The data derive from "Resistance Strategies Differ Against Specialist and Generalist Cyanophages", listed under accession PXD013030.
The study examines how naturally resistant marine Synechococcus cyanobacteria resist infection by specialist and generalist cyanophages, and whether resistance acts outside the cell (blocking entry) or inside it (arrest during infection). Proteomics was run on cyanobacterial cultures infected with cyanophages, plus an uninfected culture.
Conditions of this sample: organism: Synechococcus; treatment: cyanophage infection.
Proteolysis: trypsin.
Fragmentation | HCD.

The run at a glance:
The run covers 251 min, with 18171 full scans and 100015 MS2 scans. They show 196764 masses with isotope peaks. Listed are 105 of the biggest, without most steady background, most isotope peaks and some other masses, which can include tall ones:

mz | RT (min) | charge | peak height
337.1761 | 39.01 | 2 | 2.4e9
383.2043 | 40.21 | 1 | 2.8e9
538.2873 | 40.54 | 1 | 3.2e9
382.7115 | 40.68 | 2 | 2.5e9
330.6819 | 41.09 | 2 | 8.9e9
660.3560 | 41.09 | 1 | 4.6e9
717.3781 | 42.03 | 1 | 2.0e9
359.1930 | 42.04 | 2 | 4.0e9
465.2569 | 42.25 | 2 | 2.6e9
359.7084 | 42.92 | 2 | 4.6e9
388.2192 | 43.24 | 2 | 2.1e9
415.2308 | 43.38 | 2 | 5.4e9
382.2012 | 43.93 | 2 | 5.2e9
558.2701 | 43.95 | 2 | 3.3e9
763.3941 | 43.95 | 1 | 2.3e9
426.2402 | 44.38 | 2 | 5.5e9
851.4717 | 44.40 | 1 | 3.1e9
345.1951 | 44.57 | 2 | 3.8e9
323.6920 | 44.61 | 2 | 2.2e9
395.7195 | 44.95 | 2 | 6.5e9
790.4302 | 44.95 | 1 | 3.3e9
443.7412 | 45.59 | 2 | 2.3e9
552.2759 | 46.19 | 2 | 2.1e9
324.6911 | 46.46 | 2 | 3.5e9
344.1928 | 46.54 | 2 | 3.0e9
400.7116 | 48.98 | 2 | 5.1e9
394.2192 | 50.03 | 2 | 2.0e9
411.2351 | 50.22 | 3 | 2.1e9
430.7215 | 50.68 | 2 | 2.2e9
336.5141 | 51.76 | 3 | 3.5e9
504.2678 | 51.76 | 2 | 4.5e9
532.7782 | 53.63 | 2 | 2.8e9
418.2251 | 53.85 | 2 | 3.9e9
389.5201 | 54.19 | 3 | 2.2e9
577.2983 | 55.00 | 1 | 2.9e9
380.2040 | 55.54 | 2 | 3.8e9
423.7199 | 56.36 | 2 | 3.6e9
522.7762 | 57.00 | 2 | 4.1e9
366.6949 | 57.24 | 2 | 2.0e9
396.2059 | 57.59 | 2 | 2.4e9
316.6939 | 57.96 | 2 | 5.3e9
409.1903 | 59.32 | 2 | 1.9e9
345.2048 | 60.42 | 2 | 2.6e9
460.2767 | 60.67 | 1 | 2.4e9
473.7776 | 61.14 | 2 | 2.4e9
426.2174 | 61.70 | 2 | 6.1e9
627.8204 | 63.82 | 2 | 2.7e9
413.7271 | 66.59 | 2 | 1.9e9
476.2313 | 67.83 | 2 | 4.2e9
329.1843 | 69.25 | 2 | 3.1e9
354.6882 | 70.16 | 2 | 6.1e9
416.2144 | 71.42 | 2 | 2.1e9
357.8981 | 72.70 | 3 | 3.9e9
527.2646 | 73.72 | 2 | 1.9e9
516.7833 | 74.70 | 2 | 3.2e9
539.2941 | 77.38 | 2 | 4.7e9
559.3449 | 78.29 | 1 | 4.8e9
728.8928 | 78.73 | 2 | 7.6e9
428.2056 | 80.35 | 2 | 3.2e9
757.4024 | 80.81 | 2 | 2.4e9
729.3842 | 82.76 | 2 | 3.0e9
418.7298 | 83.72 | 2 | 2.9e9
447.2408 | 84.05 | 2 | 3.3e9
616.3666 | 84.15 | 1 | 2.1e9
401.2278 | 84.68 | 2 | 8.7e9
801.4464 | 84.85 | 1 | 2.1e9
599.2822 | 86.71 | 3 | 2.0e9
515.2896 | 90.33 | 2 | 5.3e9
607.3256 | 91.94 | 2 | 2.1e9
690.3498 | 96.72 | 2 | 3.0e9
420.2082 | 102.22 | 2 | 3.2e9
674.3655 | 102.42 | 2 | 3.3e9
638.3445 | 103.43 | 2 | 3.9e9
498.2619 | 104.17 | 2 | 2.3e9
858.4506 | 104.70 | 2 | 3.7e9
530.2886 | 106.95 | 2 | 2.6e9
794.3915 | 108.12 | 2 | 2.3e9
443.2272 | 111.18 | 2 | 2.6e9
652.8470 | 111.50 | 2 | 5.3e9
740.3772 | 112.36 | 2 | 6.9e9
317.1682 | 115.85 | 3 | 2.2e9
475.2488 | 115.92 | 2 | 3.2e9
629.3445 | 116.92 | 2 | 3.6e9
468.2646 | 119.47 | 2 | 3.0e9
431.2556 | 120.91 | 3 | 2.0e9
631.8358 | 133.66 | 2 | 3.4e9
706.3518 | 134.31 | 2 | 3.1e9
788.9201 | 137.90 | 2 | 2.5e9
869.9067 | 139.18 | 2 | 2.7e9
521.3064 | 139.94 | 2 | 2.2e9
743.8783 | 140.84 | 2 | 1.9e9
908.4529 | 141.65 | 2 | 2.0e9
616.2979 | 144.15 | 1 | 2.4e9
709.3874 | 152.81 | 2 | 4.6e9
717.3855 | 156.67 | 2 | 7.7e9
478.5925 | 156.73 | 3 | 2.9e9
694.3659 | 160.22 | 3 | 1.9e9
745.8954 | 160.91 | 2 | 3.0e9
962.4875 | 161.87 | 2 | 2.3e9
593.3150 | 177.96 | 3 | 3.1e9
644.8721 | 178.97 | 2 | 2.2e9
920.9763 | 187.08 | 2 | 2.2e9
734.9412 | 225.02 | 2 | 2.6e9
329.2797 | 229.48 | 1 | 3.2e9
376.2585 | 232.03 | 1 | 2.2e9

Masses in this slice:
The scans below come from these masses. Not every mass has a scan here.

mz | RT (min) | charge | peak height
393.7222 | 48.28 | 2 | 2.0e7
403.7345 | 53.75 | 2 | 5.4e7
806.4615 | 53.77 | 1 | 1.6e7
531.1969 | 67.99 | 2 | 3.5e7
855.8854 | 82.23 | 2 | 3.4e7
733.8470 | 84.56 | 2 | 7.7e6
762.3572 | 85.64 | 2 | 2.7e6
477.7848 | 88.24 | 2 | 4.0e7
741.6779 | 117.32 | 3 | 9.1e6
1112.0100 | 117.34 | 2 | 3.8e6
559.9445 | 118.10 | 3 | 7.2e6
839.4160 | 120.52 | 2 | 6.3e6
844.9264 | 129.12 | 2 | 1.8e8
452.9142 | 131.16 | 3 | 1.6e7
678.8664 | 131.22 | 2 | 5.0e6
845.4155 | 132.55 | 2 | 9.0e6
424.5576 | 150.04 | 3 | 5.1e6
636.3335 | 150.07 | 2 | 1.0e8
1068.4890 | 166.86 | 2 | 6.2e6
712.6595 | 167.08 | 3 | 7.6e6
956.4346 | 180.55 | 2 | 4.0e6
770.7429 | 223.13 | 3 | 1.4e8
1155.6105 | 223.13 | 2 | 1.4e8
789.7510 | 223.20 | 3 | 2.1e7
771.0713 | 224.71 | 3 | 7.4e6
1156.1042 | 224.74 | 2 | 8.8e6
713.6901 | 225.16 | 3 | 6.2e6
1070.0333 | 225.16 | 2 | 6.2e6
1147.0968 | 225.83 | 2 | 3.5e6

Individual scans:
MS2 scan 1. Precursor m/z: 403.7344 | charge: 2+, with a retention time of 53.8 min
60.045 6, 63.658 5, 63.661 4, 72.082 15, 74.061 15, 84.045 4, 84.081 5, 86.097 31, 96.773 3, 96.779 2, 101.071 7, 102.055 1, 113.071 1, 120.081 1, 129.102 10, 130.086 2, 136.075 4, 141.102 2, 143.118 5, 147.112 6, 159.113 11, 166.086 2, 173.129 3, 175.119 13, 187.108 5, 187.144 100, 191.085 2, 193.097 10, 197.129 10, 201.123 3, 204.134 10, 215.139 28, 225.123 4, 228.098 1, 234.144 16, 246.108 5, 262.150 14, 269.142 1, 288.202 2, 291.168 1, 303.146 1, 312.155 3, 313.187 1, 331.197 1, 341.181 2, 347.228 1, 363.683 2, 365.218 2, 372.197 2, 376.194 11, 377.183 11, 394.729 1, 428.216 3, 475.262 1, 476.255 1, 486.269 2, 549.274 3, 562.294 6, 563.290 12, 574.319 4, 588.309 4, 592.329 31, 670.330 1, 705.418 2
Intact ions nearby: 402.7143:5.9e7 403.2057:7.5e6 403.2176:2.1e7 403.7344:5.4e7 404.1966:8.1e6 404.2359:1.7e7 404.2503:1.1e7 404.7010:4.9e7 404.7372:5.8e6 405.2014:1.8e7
Plausible peptides:
  TLSGTISK [0.98]
Peak assignments: 60.045 [imm S] | 74.061 [a1] | 84.081 [imm K-NH3] | 86.097 [imm L/I] | 129.102 [y1-H2O] | 130.086 [y1-NH3] | 147.112 [y1] | 173.129 [internal-LS-CO] | 187.144 [a2] | 197.129 [b2-H2O] | 201.123 [internal-LS] | 215.139 [b2] | 228.098 [internal-SGT-H2O] | 234.144 [y2] | 246.108 [internal-SGT] | 341.181 [b4-H2O] | 347.228 [y3] | 394.729 [precursor-H2O++] | 574.319 [y6-H2O] | 592.329 [y6] | 705.418 [y7]

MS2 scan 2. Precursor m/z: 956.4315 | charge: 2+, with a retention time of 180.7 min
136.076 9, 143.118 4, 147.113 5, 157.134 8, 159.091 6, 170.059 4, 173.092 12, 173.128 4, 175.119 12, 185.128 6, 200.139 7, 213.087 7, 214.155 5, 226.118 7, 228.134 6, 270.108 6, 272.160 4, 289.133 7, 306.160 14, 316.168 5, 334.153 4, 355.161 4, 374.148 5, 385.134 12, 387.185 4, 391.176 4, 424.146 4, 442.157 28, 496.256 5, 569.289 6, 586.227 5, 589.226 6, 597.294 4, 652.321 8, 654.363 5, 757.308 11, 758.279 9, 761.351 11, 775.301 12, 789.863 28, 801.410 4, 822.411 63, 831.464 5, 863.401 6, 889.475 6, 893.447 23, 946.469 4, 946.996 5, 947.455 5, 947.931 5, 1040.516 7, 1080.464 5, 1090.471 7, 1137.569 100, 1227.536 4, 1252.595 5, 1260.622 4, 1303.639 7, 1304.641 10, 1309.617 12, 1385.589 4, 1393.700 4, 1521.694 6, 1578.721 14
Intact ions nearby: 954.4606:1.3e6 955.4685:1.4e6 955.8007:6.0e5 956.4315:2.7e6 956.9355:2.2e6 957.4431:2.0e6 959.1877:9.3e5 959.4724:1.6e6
Plausible peptides:
  WFGPDGDPFAPQTSYAR [0.90]
Peak assignments: 136.076 [imm Y] | 159.091 [imm W] | 175.119 [y1] | 213.087 [internal-PD] | 226.118 [internal-PQ] | 270.108 [internal-GPD] | 306.160 [a2] | 316.168 [internal-PFA] | 334.153 [b2] | 385.134 [internal-PDGD] | 391.176 [b3] | 496.256 [y4] | 569.289 [y10++] | 597.294 [y5] | 761.351 [y14++] | 775.301 [b7] | 789.863 [y15++] | 822.411 [y7] | 863.401 [y16++] | 893.447 [y8] | 947.931 [precursor-NH3++] | 1040.516 [y9] | 1090.471 [b10] | 1137.569 [y10] | 1252.595 [y11] | 1309.617 [y12] | 1521.694 [y14] | 1578.721 [y15]

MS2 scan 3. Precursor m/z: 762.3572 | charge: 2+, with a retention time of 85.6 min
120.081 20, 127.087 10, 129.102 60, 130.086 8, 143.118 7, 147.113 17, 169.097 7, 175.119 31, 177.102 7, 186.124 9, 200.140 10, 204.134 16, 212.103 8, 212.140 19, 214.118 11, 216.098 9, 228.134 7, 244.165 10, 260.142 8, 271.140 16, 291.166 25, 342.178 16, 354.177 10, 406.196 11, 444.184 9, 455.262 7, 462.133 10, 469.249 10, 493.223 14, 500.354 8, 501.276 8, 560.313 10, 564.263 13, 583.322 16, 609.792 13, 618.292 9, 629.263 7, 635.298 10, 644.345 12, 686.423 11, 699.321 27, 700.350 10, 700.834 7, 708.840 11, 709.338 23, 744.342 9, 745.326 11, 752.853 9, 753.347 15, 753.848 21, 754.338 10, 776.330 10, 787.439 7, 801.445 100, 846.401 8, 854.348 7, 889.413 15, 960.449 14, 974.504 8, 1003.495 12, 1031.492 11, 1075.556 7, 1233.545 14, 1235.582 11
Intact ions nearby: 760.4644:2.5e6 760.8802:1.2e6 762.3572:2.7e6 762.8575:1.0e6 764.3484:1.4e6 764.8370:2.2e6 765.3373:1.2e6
Plausible peptides:
  [Carbamidomethyl]-RDDNAFLAASDSGK [0.45]
  RD[Carbamidomethyl]DNAFLAASDSGK [0.15]
  RDD[Carbamidomethyl]NAFLAASDSGK [0.15]
Peak assignments, assuming the first: 120.081 [imm F] | 129.102 [y1-H2O] | 130.086 [y1-NH3] | 147.113 [y1] | 186.124 [y2-H2O] | 204.134 [y2] | 291.166 [y3] | 406.196 [y4] | 444.184 [b3] | 493.223 [y5] | 564.263 [y6] | 629.263 [b5] | 635.298 [y7] | 753.347 [precursor-H2O++] | 753.848 [precursor-NH3++] | 776.330 [b6] | 889.413 [b7] | 960.449 [b8] | 1003.495 [a9] | 1031.492 [b9] | 1233.545 [b11]

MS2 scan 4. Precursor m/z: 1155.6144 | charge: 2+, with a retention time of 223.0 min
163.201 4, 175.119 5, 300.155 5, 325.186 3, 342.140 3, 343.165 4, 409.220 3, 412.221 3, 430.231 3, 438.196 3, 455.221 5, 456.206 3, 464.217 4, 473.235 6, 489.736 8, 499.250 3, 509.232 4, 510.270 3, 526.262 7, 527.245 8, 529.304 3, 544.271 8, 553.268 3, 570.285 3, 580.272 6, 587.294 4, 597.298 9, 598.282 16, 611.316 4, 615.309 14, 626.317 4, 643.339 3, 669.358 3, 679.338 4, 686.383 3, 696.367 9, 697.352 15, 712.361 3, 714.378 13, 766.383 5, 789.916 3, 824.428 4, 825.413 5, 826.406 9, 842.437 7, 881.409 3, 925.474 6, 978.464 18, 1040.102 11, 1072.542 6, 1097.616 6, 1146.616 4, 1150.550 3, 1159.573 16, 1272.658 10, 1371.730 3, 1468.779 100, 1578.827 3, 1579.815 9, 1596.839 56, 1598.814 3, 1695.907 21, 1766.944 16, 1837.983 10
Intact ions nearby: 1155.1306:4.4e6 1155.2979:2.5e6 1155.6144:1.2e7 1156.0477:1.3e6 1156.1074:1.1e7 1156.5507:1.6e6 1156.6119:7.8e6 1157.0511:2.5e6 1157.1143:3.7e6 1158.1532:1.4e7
Plausible peptides:
  ANSSLAAVQPVLSFVNTTTSFR [0.99]
Peak assignments: 175.119 [y1] | 325.186 [internal-VQP] | 342.140 [b4-H2O] | 409.220 [y3] | 455.221 [b5-H2O] | 456.206 [b5-NH3] | 473.235 [b5] | 510.270 [y4] | 526.262 [b6-H2O] | 527.245 [b6-NH3] | 544.271 [b6] | 597.298 [b7-H2O] | 598.282 [b7-NH3] | 611.316 [y5] | 615.309 [b7] | 686.383 [a8] | 696.367 [b8-H2O] | 697.352 [b8-NH3] | 712.361 [y6] | 714.378 [b8] | 789.916 [y14-H2O++] | 824.428 [b9-H2O] | 825.413 [b9-NH3] | 826.406 [y7] | 842.437 [b9] | 925.474 [y8] | 1072.542 [y9] | 1159.573 [y10] | 1272.658 [y11] | 1371.730 [y12] | 1468.779 [y13] | 1578.827 [y14-H2O] | 1579.815 [y14-NH3] | 1596.839 [y14] | 1695.907 [y15] | 1766.944 [y16] | 1837.983 [y17]

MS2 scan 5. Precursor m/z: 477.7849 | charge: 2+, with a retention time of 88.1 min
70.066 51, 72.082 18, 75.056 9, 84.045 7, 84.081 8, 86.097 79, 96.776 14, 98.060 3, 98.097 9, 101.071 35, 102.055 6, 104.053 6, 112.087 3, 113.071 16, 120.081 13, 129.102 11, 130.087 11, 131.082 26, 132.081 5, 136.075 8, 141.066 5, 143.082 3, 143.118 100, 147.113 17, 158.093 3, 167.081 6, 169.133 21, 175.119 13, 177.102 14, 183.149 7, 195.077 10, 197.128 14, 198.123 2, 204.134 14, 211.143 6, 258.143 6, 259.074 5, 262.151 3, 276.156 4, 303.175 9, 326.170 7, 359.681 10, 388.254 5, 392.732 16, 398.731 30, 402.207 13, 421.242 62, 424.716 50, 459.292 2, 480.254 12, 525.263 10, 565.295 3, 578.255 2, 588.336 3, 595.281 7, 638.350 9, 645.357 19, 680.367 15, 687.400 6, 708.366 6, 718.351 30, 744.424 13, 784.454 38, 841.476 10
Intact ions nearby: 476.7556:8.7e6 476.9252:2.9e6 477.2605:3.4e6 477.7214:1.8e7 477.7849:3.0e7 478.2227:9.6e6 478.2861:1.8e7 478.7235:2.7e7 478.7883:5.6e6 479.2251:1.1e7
Plausible peptides:
  IPVE[Carbamidomethyl]QALK [0.60]
Peak assignments: 70.066 [imm P] | 72.082 [imm V] | 84.045 [imm Q-NH3] | 84.081 [imm K-NH3] | 86.097 [imm L/I] | 101.071 [imm Q] | 129.102 [y1-H2O] | 130.087 [y1-NH3] | 147.113 [y1] | 183.149 [a2] | 211.143 [b2] | 421.242 [y7++] | 459.292 [y4] | 645.357 [y5] | 744.424 [y6] | 841.476 [y7]

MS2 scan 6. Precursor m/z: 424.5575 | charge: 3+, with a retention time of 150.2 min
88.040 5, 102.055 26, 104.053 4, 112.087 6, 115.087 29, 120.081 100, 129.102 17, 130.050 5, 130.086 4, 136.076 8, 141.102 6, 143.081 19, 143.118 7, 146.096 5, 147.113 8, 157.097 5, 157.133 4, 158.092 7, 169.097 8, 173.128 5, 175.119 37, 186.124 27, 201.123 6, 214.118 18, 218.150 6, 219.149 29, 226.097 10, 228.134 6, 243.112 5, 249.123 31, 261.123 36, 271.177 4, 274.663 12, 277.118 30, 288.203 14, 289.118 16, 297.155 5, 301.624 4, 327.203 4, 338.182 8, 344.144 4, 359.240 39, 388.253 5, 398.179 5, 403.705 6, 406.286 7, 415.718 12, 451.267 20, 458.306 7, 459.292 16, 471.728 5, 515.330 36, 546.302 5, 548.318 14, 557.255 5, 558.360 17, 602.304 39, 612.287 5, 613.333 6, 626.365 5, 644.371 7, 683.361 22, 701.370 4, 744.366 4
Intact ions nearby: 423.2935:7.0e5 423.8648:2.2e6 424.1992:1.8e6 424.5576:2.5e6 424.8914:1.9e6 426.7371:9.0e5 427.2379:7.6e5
Plausible peptides:
  NVLDDAEGVALR [0.99]
Peak assignments: 88.040 [imm D] | 102.055 [imm E] | 112.087 [imm R-NH3] | 158.092 [y1-NH3] | 175.119 [y1] | 186.124 [a2] | 214.118 [b2] | 228.134 [internal-GVA] | 271.177 [y2-NH3] | 288.203 [y2] | 327.203 [b3] | 344.144 [internal-LDD] | 359.240 [y3] | 415.718 [y8++] | 458.306 [y4] | 515.330 [y5] | 557.255 [b5] | 626.365 [y6-H2O] | 644.371 [y6]

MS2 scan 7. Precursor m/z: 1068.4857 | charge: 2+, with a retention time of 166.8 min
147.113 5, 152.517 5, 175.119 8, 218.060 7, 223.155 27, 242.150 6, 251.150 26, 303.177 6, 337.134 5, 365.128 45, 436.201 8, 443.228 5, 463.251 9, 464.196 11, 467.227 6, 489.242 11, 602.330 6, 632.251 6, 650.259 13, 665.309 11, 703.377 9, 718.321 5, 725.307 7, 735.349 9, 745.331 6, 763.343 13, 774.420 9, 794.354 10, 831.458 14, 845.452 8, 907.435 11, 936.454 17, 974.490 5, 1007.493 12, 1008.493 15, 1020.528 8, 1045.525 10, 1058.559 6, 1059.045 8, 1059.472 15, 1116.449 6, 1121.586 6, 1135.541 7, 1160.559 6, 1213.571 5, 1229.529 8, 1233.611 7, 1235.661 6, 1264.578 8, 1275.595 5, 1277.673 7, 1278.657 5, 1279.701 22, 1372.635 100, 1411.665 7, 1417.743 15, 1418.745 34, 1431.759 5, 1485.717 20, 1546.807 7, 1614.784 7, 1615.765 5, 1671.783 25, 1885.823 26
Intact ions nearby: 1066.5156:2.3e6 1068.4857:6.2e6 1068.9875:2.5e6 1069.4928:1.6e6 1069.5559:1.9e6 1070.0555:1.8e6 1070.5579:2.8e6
Plausible peptides:
  HITDEEFEDILESDTSQK [0.99]
Peak assignments: 147.113 [y1] | 223.155 [a2] | 251.150 [b2] | 463.251 [y4] | 467.227 [b4] | 665.309 [y6] | 725.307 [b6] | 794.354 [y7] | 907.435 [y8] | 1020.528 [y9] | 1059.472 [precursor-H2O++] | 1116.449 [b9] | 1135.541 [y10] | 1229.529 [b10] | 1264.578 [y11] | 1411.665 [y12] | 1885.823 [y16]
Probable second peptide in the scan: C[Carbamidomethyl]GFVGELPDDAEAATLGEQR, 2+, precursor 1067.99. Ions: 175.119 [y1] | 218.060 [b2] | 303.177 [y2] | 365.128 [b3] | 464.196 [b4] | 489.242 [y4] | 602.330 [y5] | 650.259 [b6] | 703.377 [y6] | 763.343 [b7] | 845.452 [y8] | 974.490 [y9] | 1045.525 [y10] | 1160.559 [y11] | 1372.635 [y13] | 1485.717 [y14] | 1671.783 [y16]

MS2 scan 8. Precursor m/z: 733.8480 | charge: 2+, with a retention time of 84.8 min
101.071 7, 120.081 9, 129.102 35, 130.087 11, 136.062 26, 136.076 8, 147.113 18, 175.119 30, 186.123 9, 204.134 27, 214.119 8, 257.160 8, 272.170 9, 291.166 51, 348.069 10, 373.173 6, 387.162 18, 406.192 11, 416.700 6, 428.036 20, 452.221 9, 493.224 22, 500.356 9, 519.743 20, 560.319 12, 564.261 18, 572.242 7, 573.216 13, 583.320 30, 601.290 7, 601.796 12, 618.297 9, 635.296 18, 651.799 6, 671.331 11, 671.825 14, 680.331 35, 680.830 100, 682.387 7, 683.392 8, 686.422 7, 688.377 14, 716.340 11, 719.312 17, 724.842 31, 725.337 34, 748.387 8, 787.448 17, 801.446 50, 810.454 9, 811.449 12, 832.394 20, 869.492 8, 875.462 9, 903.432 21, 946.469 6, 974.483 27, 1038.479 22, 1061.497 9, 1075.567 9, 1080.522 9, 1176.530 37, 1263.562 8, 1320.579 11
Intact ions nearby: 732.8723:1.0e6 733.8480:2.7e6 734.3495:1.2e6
Plausible peptides:
  RDDNAFLAASDSGK [0.99]
Peak assignments: 120.081 [imm F] | 129.102 [y1-H2O] | 130.087 [y1-NH3] | 147.113 [y1] | 186.123 [y2-H2O] | 204.134 [y2] | 291.166 [y3] | 387.162 [b3] | 406.192 [y4] | 416.700 [b7++] | 452.221 [b8++] | 493.224 [y5] | 564.261 [y6] | 572.242 [b5] | 635.296 [y7] | 719.312 [b6] | 724.842 [precursor-H2O++] | 725.337 [precursor-NH3++] | 748.387 [y8] | 832.394 [b7] | 903.432 [b8] | 1061.497 [b10] | 1080.522 [y11] | 1176.530 [b11] | 1263.562 [b12] | 1320.579 [b13]

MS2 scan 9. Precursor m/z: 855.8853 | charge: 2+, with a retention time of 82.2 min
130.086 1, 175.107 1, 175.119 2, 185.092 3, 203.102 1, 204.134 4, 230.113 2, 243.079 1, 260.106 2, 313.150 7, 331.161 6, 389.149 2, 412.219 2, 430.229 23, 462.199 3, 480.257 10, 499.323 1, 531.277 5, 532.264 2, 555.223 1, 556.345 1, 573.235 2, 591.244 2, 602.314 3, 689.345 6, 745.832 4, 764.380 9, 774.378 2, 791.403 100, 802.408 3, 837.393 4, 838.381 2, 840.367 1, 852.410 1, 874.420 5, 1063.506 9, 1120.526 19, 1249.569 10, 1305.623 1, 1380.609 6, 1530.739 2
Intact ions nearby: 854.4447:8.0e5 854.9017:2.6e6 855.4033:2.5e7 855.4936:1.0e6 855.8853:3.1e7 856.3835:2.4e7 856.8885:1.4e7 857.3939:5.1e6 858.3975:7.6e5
Plausible peptides:
  TTQMEGPNYSATPEGK [0.99]
Peak assignments: 130.086 [y1-NH3] | 175.107 [a2] | 185.092 [b2-H2O] | 203.102 [b2] | 204.134 [y2] | 230.113 [internal-TQ] | 260.106 [internal-QM] | 313.150 [b3-H2O] | 331.161 [b3] | 389.149 [internal-QME] | 412.219 [y4-H2O] | 430.229 [y4] | 462.199 [b4] | 531.277 [y5] | 573.235 [b5-H2O] | 591.244 [b5] | 602.314 [y6] | 689.345 [y7] | 745.832 [y14-H2O++] | 852.410 [y8] | 1063.506 [y10] | 1120.526 [y11] | 1249.569 [y12] | 1380.609 [y13]

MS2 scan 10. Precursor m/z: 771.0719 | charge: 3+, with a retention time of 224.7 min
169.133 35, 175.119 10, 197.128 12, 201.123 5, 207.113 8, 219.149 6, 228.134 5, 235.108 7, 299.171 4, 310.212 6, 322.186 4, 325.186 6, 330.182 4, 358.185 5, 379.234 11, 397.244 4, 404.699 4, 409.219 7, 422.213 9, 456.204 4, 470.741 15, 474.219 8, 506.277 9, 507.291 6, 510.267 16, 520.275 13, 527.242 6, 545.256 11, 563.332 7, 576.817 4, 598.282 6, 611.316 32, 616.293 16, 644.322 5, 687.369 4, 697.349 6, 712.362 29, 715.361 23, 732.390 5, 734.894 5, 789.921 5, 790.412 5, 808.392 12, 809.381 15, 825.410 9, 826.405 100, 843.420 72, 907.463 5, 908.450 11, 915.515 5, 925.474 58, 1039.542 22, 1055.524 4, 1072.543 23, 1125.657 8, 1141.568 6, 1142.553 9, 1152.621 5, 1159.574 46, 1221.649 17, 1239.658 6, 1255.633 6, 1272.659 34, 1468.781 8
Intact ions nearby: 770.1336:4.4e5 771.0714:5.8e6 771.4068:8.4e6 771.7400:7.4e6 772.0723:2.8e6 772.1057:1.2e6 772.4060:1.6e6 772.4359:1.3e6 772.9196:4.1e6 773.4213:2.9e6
Relative to scan 4, this peptide measures about 0.98 Da heavier. Recurring here: that scan's y5, y6, y7, y8, y9, y10, y11 and y13. Shifted by that mass: that scan's b5 to 474.219, b6 to 545.256, b7 to 616.293, b8 to 715.361, b9 to 843.420.
Plausible peptides:
  AN[Deamidated]SSLAAVQPVLSFVNTTTSFR [0.95]
Peak assignments: 169.133 [internal-PV-CO] | 175.119 [y1] | 197.128 [internal-PV] | 201.123 [internal-SL] | 207.113 [internal-SF-CO] | 228.134 [internal-VQ] | 235.108 [internal-SF] | 299.171 [internal-AVQ] | 310.212 [internal-PVL] | 322.186 [y2] | 325.186 [internal-VQP] | 397.244 [internal-PVLS] | 404.699 [y7-H2O++] | 409.219 [y3] | 456.204 [b5-H2O] | 474.219 [b5] | 510.267 [y4] | 527.242 [b6-H2O] | 545.256 [b6] | 598.282 [b7-H2O] | 611.316 [y5] | 616.293 [b7] | 687.369 [a8] | 697.349 [b8-H2O] | 712.362 [y6] | 715.361 [b8] | 734.894 [y13++] | 789.921 [y14-H2O++] | 790.412 [y14-NH3++] | 808.392 [y7-H2O] | 809.381 [y7-NH3] | 825.410 [b9-H2O] | 826.405 [y7] | 843.420 [b9] | 907.463 [y8-H2O] | 908.450 [y8-NH3] | 925.474 [y8] | 1039.542 [b11] | 1055.524 [y9-NH3] | 1072.543 [y9] | 1141.568 [y10-H2O] | 1142.553 [y10-NH3] | 1152.621 [b12] | 1159.574 [y10] | 1221.649 [b13-H2O] | 1239.658 [b13] | 1255.633 [y11-NH3] | 1272.659 [y11] | 1468.781 [y13]

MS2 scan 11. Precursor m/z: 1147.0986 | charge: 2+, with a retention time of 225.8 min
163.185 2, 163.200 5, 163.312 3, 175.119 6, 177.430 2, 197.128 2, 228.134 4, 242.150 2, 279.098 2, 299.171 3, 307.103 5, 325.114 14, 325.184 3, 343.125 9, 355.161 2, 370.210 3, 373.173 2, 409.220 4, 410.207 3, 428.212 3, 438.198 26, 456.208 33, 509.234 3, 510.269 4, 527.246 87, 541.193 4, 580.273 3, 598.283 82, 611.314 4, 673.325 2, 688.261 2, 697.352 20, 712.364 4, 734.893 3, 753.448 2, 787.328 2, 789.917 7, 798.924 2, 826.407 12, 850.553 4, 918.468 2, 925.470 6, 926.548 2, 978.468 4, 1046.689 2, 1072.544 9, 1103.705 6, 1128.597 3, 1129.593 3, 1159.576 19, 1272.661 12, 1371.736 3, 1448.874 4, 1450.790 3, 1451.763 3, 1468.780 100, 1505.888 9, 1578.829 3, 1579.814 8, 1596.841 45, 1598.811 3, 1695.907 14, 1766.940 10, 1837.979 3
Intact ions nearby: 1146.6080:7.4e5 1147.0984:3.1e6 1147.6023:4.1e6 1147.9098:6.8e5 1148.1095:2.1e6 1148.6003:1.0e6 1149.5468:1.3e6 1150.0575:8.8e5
Compared with scan 4, this peptide measures about 17.03 Da lighter. Recurring here: scan 4's y10, y11, y12, y13, y14, y15, y16 and y17. Moved by the same mass: scan 4's b5 to 456.208, b6 to 527.246, b7 to 598.283, b8 to 697.352.
Plausible peptides:
  AN[Ammonia-loss]SSLAAVQPVLSFVNTTTSFR [0.70]
Peak assignments: 175.119 [y1] | 197.128 [internal-PV] | 228.134 [internal-VQ] | 242.150 [internal-AAV] | 299.171 [internal-AVQ] | 325.114 [b4-H2O] | 325.184 [internal-VQP] | 343.125 [b4] | 370.210 [internal-AAVQ] | 409.220 [y3] | 428.212 [a5] | 438.198 [b5-H2O] | 456.208 [b5] | 509.234 [b6-H2O] | 510.269 [y4] | 527.246 [b6] | 580.273 [b7-H2O] | 598.283 [b7] | 611.314 [y5] | 697.352 [b8] | 712.364 [y6] | 734.893 [y13++] | 789.917 [y14-H2O++] | 798.924 [y14++] | 826.407 [y7] | 925.470 [y8] | 1072.544 [y9] | 1159.576 [y10] | 1272.661 [y11] | 1371.736 [y12] | 1451.763 [y13-NH3] | 1468.780 [y13] | 1578.829 [y14-H2O] | 1579.814 [y14-NH3] | 1596.841 [y14] | 1695.907 [y15] | 1766.940 [y16] | 1837.979 [y17]

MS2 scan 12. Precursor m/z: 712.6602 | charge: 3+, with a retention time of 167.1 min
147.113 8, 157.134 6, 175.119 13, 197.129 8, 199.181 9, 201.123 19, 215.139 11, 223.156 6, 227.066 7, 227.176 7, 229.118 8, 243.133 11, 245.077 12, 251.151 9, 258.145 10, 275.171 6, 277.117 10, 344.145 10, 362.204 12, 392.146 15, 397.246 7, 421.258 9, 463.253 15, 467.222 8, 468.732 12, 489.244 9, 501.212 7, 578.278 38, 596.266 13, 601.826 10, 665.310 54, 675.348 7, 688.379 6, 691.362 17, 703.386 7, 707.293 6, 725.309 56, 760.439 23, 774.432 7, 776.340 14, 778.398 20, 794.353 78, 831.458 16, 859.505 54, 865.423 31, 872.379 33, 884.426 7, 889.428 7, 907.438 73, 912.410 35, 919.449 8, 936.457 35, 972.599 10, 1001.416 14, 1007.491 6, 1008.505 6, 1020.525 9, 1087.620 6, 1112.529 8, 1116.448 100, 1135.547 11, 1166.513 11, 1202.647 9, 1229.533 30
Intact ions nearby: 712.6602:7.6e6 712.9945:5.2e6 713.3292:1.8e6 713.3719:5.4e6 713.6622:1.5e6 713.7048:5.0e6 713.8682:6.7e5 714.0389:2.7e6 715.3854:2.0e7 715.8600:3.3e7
Same neutral mass as scan 7, in a different charge state and at about the same time. The peaks in common include that scan's b10, y1, y4, y6, y7, y8, y9 and y10.
Plausible peptides:
  HITDEEFEDILESDTSQK [0.99]
Peak assignments: 147.113 [y1] | 197.129 [internal-IT-H2O] | 199.181 [internal-IL-CO] | 201.123 [internal-DI-CO] | 215.139 [internal-IT] | 223.156 [a2] | 227.066 [internal-DE-H2O] | 227.176 [internal-IL] | 229.118 [internal-DI] | 243.133 [internal-LE] | 245.077 [internal-DE] | 251.151 [b2] | 258.145 [y2-NH3] | 275.171 [y2] | 277.117 [internal-EF] | 362.204 [y3] | 392.146 [internal-FED] | 463.253 [y4] | 467.222 [b4] | 501.212 [b8++] | 578.278 [y5] | 596.266 [b5] | 665.310 [y6] | 707.293 [b6-H2O] | 725.309 [b6] | 776.340 [y7-H2O] | 794.353 [y7] | 872.379 [b7] | 889.428 [y8-H2O] | 907.438 [y8] | 1001.416 [b8] | 1020.525 [y9] | 1116.448 [b9] | 1135.547 [y10] | 1229.533 [b10]

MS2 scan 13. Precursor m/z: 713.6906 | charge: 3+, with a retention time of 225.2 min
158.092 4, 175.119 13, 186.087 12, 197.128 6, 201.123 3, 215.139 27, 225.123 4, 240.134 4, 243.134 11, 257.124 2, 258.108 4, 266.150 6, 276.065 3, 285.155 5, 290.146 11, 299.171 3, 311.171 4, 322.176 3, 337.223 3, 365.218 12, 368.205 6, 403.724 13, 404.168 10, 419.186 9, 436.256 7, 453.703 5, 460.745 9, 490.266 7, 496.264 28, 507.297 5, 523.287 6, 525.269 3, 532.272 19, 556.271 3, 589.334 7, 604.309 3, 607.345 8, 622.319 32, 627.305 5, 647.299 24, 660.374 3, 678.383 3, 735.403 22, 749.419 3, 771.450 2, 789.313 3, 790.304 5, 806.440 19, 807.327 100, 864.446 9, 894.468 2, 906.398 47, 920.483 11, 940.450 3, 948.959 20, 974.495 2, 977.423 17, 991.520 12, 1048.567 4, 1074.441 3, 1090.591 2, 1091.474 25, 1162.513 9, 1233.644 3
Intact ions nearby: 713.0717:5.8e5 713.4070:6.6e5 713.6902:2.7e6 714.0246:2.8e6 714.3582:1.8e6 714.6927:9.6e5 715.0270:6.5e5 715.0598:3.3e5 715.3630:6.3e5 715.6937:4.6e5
Plausible peptides:
  ELPPAVAADLANAVC[Carbamidomethyl]DLEDR [0.90]
Peak assignments: 158.092 [y1-NH3] | 175.119 [y1] | 186.087 [internal-AN] | 215.139 [a2] | 225.123 [b2-H2O] | 243.134 [b2] | 257.124 [internal-ANA] | 258.108 [internal-AAD] | 266.150 [internal-PPA] | 276.065 [internal-C[Carbamidomethyl]D] | 285.155 [internal-NAV] | 290.146 [y2] | 299.171 [internal-LAN] | 322.176 [b3-H2O] | 365.218 [internal-PPAV] | 404.168 [y6++] | 419.186 [y3] | 436.256 [internal-PPAVA] | 453.703 [y7++] | 490.266 [b5-H2O] | 525.269 [internal-PAVAAD] | 532.272 [y4] | 589.334 [b6-H2O] | 607.345 [b6] | 647.299 [y5] | 660.374 [b7-H2O] | 678.383 [b7] | 749.419 [b8] | 789.313 [y6-H2O] | 790.304 [y6-NH3] | 807.327 [y6] | 864.446 [b9] | 906.398 [y7] | 940.450 [y18-NH3++] | 948.959 [y18++] | 1048.567 [b11] | 1091.474 [y9] | 1162.513 [y10] | 1233.644 [b13]

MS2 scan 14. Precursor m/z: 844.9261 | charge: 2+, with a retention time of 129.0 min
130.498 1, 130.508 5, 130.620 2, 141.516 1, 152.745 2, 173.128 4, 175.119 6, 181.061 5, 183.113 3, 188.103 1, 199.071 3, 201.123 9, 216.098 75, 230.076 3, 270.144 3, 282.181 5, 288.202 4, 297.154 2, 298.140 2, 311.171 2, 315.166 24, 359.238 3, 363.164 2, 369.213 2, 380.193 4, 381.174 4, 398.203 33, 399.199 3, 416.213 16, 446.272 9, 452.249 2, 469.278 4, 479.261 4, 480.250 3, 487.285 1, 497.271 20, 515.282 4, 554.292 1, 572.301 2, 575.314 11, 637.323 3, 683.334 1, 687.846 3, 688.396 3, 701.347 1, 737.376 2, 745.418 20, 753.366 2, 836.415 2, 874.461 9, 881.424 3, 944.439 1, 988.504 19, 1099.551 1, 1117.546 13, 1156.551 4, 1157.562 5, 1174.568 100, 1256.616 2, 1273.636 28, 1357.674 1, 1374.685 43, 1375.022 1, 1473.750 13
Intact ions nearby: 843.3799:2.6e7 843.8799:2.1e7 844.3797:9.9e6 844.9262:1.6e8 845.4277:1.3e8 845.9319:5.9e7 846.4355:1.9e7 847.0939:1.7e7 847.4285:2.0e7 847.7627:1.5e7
Plausible peptides:
  SQVTVGENEGIESALR [0.99]
Peak assignments: 173.128 [internal-VT-CO] | 175.119 [y1] | 183.113 [internal-VT-H2O] | 188.103 [a2] | 199.071 [b2-NH3] | 201.123 [internal-VT] | 216.098 [b2] | 288.202 [y2] | 297.154 [b3-H2O] | 298.140 [b3-NH3] | 315.166 [b3] | 359.238 [y3] | 398.203 [b4-H2O] | 416.213 [b4] | 446.272 [y4] | 487.285 [a5] | 497.271 [b5-H2O] | 515.282 [b5] | 554.292 [b6-H2O] | 572.301 [b6] | 575.314 [y5] | 637.323 [y12++] | 683.334 [b7-H2O] | 687.846 [y13++] | 688.396 [y6] | 701.347 [b7] | 737.376 [y14++] | 745.418 [y7] | 836.415 [precursor-NH3++] | 874.461 [y8] | 944.439 [b9] | 988.504 [y9] | 1117.546 [y10] | 1156.551 [y11-H2O] | 1157.562 [y11-H2O isotope] | 1174.568 [y11] | 1256.616 [y12-NH3] | 1273.636 [y12] | 1374.685 [y13] | 1473.750 [y14]

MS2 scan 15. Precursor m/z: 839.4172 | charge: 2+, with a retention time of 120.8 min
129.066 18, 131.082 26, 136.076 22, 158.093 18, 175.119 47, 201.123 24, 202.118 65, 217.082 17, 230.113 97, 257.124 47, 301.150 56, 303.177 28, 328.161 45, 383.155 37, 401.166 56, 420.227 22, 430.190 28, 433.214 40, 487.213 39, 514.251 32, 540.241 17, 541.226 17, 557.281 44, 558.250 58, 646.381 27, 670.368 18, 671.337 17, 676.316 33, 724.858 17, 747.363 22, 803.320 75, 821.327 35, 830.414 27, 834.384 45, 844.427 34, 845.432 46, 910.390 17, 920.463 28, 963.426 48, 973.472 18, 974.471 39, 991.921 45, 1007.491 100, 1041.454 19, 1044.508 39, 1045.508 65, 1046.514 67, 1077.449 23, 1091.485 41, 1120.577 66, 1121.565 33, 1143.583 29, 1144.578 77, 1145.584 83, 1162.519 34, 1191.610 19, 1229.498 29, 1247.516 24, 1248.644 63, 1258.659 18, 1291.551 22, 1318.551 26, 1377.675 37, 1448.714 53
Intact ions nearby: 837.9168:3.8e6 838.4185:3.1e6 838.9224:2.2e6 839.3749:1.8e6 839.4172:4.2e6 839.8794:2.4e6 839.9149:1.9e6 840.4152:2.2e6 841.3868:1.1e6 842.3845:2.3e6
Plausible peptides:
  [Carbamidomethyl]-TAAEGAISSYIHTGSR [0.70]
Peak assignments: 129.066 [internal-GA] | 131.082 [a1] | 136.076 [imm Y] | 158.093 [y1-NH3] | 175.119 [y1] | 201.123 [internal-IS] | 202.118 [a2] | 230.113 [b2] | 301.150 [b3] | 420.227 [y4] | 430.190 [b4] | 487.213 [b5] | 540.241 [b6-H2O] | 557.281 [y5] | 558.250 [b6] | 670.368 [y6] | 671.337 [b7] | 724.858 [y14++] | 830.414 [precursor-H2O++] | 920.463 [y8] | 1007.491 [y9] | 1120.577 [y10] | 1121.565 [b11] | 1191.610 [y11] | 1248.644 [y12] | 1377.675 [y13] | 1448.714 [y14]

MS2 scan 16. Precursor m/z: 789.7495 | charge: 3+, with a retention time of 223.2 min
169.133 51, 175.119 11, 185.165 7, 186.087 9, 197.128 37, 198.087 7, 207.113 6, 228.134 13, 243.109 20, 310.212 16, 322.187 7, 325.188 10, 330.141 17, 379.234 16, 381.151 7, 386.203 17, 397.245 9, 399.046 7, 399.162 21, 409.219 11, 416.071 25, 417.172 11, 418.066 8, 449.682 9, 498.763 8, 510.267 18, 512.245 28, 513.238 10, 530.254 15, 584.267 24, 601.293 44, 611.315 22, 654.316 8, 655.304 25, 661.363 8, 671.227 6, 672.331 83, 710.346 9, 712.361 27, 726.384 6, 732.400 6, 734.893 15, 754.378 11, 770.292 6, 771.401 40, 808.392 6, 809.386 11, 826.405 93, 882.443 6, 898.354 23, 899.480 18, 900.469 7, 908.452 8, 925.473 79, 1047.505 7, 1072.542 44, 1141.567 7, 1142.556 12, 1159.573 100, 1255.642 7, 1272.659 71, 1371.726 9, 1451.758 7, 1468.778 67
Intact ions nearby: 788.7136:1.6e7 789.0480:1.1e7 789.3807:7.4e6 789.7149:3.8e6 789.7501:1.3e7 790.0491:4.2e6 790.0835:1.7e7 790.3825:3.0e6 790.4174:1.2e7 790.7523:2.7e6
Compared with scan 4, the neutral mass is about 57.01 Da heavier. Recurring here: that scan's y6, y7, y8, y9, y10, y11, y12 and y13. Moved by the same mass: that scan's b5 to 530.254, b6 to 601.293, b7 to 672.331, b8 to 771.401.
Plausible peptides:
  [Carbamidomethyl]-ANSSLAAVQPVLSFVNTTTSFR [0.65]
Peak assignments: 169.133 [internal-PV-CO] | 175.119 [y1] | 197.128 [internal-PV] | 228.134 [internal-VQ] | 243.109 [b2] | 310.212 [internal-PVL] | 322.187 [y2] | 325.188 [internal-VQP] | 330.141 [b3] | 397.245 [internal-PVLS] | 399.162 [b4-H2O] | 409.219 [y3] | 417.172 [b4] | 510.267 [y4] | 512.245 [b5-H2O] | 530.254 [b5] | 584.267 [b6-NH3] | 601.293 [b6] | 611.315 [y5] | 654.316 [b7-H2O] | 655.304 [b7-NH3] | 672.331 [b7] | 712.361 [y6] | 726.384 [y13-NH3++] | 734.893 [y13++] | 754.378 [b8-NH3] | 771.401 [b8] | 808.392 [y7-H2O] | 809.386 [y7-NH3] | 826.405 [y7] | 908.452 [y8-NH3] | 925.473 [y8] | 1072.542 [y9] | 1141.567 [y10-H2O] | 1142.556 [y10-NH3] | 1159.573 [y10] | 1255.642 [y11-NH3] | 1272.659 [y11] | 1371.726 [y12] | 1451.758 [y13-NH3] | 1468.778 [y13]

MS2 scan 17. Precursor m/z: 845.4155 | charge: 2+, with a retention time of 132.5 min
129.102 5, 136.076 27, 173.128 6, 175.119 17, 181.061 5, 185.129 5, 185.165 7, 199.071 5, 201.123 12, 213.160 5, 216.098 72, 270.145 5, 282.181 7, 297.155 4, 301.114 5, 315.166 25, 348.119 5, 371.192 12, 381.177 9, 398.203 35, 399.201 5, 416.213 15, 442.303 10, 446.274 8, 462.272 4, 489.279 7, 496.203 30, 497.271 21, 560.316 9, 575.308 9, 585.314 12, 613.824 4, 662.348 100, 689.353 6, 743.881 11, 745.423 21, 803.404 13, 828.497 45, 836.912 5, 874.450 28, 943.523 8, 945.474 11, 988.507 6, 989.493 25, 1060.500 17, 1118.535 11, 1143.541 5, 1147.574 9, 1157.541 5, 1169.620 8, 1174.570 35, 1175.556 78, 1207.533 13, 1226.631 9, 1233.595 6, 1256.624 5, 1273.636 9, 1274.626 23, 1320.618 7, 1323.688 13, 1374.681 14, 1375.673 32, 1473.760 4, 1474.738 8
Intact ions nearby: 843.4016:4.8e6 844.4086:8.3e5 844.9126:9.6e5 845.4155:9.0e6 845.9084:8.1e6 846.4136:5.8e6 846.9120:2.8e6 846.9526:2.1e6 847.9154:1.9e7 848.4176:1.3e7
Against scan 14, this peptide measures about 0.98 Da heavier. The peaks in common include that scan's b2, b3, b4, y1, y4, y5 and y7. Moved by the same mass: that scan's y9 to 989.493, y10 to 1118.535, y11 to 1175.556, y12 to 1274.626, y13 to 1375.673.
Plausible peptides:
  SQVTVGEN[Deamidated]EGIESALR [0.98]
Peak assignments: 173.128 [internal-VT-CO] | 175.119 [y1] | 185.129 [internal-AL] | 199.071 [b2-NH3] | 201.123 [internal-VT] | 216.098 [b2] | 297.155 [b3-H2O] | 315.166 [b3] | 398.203 [b4-H2O] | 416.213 [b4] | 446.274 [y4] | 497.271 [b5-H2O] | 575.308 [y5] | 745.423 [y7] | 836.912 [precursor-NH3++] | 989.493 [y9] | 1118.535 [y10] | 1157.541 [y11-H2O] | 1175.556 [y11] | 1256.624 [y12-H2O] | 1274.626 [y12] | 1375.673 [y13] | 1474.738 [y14]

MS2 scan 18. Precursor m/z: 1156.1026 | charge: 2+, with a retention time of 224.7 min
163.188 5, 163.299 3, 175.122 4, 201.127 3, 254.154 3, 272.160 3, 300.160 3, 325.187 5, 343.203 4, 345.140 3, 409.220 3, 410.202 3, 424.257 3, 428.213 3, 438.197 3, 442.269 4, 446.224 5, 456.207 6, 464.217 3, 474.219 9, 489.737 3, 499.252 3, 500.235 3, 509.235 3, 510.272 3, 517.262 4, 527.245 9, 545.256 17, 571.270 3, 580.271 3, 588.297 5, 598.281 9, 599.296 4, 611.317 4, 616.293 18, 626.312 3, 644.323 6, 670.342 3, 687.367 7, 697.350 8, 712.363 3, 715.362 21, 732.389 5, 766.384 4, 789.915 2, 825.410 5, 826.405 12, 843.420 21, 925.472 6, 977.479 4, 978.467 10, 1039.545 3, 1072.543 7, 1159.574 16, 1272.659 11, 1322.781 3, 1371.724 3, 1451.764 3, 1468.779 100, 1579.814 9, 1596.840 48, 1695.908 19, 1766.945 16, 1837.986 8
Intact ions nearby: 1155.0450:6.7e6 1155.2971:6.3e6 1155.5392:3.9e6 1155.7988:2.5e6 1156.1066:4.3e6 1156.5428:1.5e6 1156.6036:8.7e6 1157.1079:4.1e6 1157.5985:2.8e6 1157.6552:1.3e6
Same neutral mass as scan 10, in a different charge state and at about the same time. The peaks in common include that scan's y5, y6, y7, y8, y9, y10, y11 and y13.
Plausible peptides:
  AN[Deamidated]SSLAAVQPVLSFVNTTTSFR [0.95]
Peak assignments: 272.160 [internal-SLA] | 325.187 [internal-VQP] | 409.220 [y3] | 424.257 [internal-VQPV] | 446.224 [a5] | 456.207 [b5-H2O] | 474.219 [b5] | 510.272 [y4] | 517.262 [a6] | 527.245 [b6-H2O] | 545.256 [b6] | 588.297 [a7] | 598.281 [b7-H2O] | 611.317 [y5] | 616.293 [b7] | 687.367 [a8] | 697.350 [b8-H2O] | 712.363 [y6] | 715.362 [b8] | 789.915 [y14-H2O++] | 825.410 [b9-H2O] | 826.405 [y7] | 843.420 [b9] | 925.472 [y8] | 1039.545 [b11] | 1072.543 [y9] | 1159.574 [y10] | 1272.659 [y11] | 1371.724 [y12] | 1451.764 [y13-NH3] | 1468.779 [y13] | 1579.814 [y14-NH3] | 1596.840 [y14] | 1695.908 [y15] | 1766.945 [y16] | 1837.986 [y17]

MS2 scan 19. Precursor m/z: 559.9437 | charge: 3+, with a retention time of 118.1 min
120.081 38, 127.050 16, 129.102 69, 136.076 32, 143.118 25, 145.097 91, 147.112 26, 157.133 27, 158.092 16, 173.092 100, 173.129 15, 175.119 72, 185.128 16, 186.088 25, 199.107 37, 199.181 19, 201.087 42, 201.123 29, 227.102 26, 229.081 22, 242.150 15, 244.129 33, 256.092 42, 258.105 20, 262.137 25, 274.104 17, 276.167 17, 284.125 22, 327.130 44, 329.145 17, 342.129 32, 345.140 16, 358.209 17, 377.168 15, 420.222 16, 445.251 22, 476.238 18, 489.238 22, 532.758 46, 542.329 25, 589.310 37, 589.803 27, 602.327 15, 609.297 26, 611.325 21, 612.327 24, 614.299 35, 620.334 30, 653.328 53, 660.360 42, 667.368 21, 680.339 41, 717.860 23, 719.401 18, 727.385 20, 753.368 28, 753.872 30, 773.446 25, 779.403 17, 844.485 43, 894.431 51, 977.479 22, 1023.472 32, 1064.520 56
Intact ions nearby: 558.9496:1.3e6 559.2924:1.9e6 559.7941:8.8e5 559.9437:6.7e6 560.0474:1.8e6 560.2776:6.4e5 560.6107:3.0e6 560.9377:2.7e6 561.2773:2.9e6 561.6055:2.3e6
Plausible peptides:
  TAAEGAISSYIH[Carbamidomethyl]TGSR [0.90]
Peak assignments: 136.076 [imm Y] | 145.097 [a2] | 158.092 [y1-NH3] | 173.092 [b2] | 175.119 [y1] | 242.150 [internal-GAI] | 244.129 [b3] | 329.145 [internal-AAEG] | 420.222 [y4] | 489.238 [y8++] | 532.758 [y9++] | 589.310 [y10++] | 614.299 [y5] | 653.328 [y12++] | 680.339 [b13++] | 717.860 [y13++] | 727.385 [y6] | 753.368 [y14++] | 753.872 [y14++ isotope] | 977.479 [y8] | 1064.520 [b11]

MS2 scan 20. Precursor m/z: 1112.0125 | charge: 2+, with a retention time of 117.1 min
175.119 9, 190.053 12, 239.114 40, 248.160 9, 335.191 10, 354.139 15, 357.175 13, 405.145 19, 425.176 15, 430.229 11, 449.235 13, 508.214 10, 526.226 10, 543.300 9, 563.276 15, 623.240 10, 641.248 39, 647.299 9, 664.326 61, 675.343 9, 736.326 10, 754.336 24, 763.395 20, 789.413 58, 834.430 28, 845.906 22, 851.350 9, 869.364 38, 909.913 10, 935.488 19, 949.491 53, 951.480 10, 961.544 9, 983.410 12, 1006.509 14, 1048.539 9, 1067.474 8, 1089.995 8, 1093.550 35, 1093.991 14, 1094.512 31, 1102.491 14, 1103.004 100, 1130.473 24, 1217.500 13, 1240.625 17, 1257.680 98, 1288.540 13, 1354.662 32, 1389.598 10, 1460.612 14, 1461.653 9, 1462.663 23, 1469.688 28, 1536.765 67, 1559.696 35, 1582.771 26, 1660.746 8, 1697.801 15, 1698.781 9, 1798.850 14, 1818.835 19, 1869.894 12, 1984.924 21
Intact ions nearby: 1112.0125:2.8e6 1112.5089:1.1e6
Plausible peptides:
  HTDATDIDNFSATAVTNNSTK [0.99]
Peak assignments: 239.114 [b2] | 248.160 [y2] | 335.191 [y3] | 354.139 [b3] | 425.176 [b4] | 449.235 [y4] | 508.214 [b5-H2O] | 526.226 [b5] | 563.276 [y5] | 623.240 [b6-H2O] | 641.248 [b6] | 647.299 [y6-NH3] | 664.326 [y6] | 736.326 [b7-H2O] | 754.336 [b7] | 763.395 [y7] | 834.430 [y8] | 851.350 [b8-H2O] | 869.364 [b8] | 935.488 [y9] | 983.410 [b9] | 1006.509 [y10] | 1093.550 [y11] | 1103.004 [precursor-H2O++] | 1130.473 [b10] | 1217.500 [b11] | 1240.625 [y12] | 1288.540 [b12] | 1354.662 [y13] | 1389.598 [b13] | 1460.612 [b14] | 1469.688 [y14] | 1559.696 [b15] | 1582.771 [y15] | 1660.746 [b16] | 1697.801 [y16] | 1798.850 [y17] | 1869.894 [y18] | 1984.924 [y19]

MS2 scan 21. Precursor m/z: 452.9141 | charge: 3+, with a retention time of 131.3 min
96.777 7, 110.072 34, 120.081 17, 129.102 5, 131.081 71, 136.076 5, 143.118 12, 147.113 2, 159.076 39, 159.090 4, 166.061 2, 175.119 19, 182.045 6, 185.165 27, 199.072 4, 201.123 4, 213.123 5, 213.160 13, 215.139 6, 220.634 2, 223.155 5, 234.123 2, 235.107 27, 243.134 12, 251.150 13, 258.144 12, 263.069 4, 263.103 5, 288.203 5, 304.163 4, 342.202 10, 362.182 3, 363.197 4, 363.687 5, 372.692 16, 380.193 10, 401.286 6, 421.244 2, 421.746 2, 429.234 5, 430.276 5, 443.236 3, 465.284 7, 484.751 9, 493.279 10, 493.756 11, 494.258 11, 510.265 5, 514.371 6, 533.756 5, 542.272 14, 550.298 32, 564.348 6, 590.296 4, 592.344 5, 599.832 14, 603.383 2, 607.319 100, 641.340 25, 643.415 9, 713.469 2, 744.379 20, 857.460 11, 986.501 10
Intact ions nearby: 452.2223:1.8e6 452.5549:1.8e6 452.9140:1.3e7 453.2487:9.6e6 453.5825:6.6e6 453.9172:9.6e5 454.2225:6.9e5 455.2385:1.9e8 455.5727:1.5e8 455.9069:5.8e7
Plausible peptides:
  SAVIELHPFSTR [0.99]
Peak assignments: 110.072 [imm H] | 120.081 [imm F] | 131.081 [a2] | 159.076 [b2] | 175.119 [y1] | 185.165 [internal-VI-CO] | 213.160 [internal-VI] | 215.139 [internal-IE-CO] | 223.155 [internal-LH-CO] | 235.107 [internal-FS] | 243.134 [internal-IE] | 251.150 [internal-LH] | 258.144 [b3] | 304.163 [y5++] | 342.202 [internal-VIE] | 362.182 [internal-ELH-H2O] | 363.197 [y3] | 363.687 [y6-H2O++] | 372.692 [y6++] | 380.193 [internal-ELH] | 429.234 [y7++] | 484.751 [y8-H2O++] | 493.279 [internal-IELH] | 493.756 [y8++] | 494.258 [y8++ isotope] | 510.265 [y4] | 550.298 [y9++] | 590.296 [y5-NH3] | 599.832 [y10++] | 607.319 [y5] | 744.379 [y6] | 857.460 [y7] | 986.501 [y8]

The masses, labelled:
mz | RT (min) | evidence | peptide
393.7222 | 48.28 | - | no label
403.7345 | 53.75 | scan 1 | TLSGTISK
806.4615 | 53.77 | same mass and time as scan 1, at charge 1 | TLSGTISK
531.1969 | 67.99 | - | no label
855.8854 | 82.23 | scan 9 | TTQMEGPNYSATPEGK
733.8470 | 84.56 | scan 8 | RDDNAFLAASDSGK
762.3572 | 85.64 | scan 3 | [Carbamidomethyl]-RDDNAFLAASDSGK (only a guess)
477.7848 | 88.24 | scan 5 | IPVE[Carbamidomethyl]QALK (uncertain)
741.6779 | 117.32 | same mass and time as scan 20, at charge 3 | HTDATDIDNFSATAVTNNSTK
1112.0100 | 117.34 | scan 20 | HTDATDIDNFSATAVTNNSTK
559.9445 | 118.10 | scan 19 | TAAEGAISSYIH[Carbamidomethyl]TGSR
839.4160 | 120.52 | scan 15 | [Carbamidomethyl]-TAAEGAISSYIHTGSR (uncertain)
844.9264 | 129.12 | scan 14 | SQVTVGENEGIESALR
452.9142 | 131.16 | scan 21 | SAVIELHPFSTR
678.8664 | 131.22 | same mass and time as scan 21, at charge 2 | SAVIELHPFSTR
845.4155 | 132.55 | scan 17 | SQVTVGEN[Deamidated]EGIESALR
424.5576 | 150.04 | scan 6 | NVLDDAEGVALR
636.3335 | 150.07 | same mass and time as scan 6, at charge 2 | NVLDDAEGVALR
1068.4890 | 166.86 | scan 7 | HITDEEFEDILESDTSQK
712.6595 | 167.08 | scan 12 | HITDEEFEDILESDTSQK
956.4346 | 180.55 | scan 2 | WFGPDGDPFAPQTSYAR
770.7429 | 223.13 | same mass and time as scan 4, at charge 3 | ANSSLAAVQPVLSFVNTTTSFR
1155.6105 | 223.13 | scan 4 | ANSSLAAVQPVLSFVNTTTSFR
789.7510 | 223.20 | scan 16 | [Carbamidomethyl]-ANSSLAAVQPVLSFVNTTTSFR (uncertain)
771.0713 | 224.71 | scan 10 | AN[Deamidated]SSLAAVQPVLSFVNTTTSFR
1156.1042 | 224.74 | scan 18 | AN[Deamidated]SSLAAVQPVLSFVNTTTSFR
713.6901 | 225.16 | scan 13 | ELPPAVAADLANAVC[Carbamidomethyl]DLEDR
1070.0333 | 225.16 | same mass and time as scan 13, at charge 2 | ELPPAVAADLANAVC[Carbamidomethyl]DLEDR
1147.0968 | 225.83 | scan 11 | AN[Ammonia-loss]SSLAAVQPVLSFVNTTTSFR (uncertain)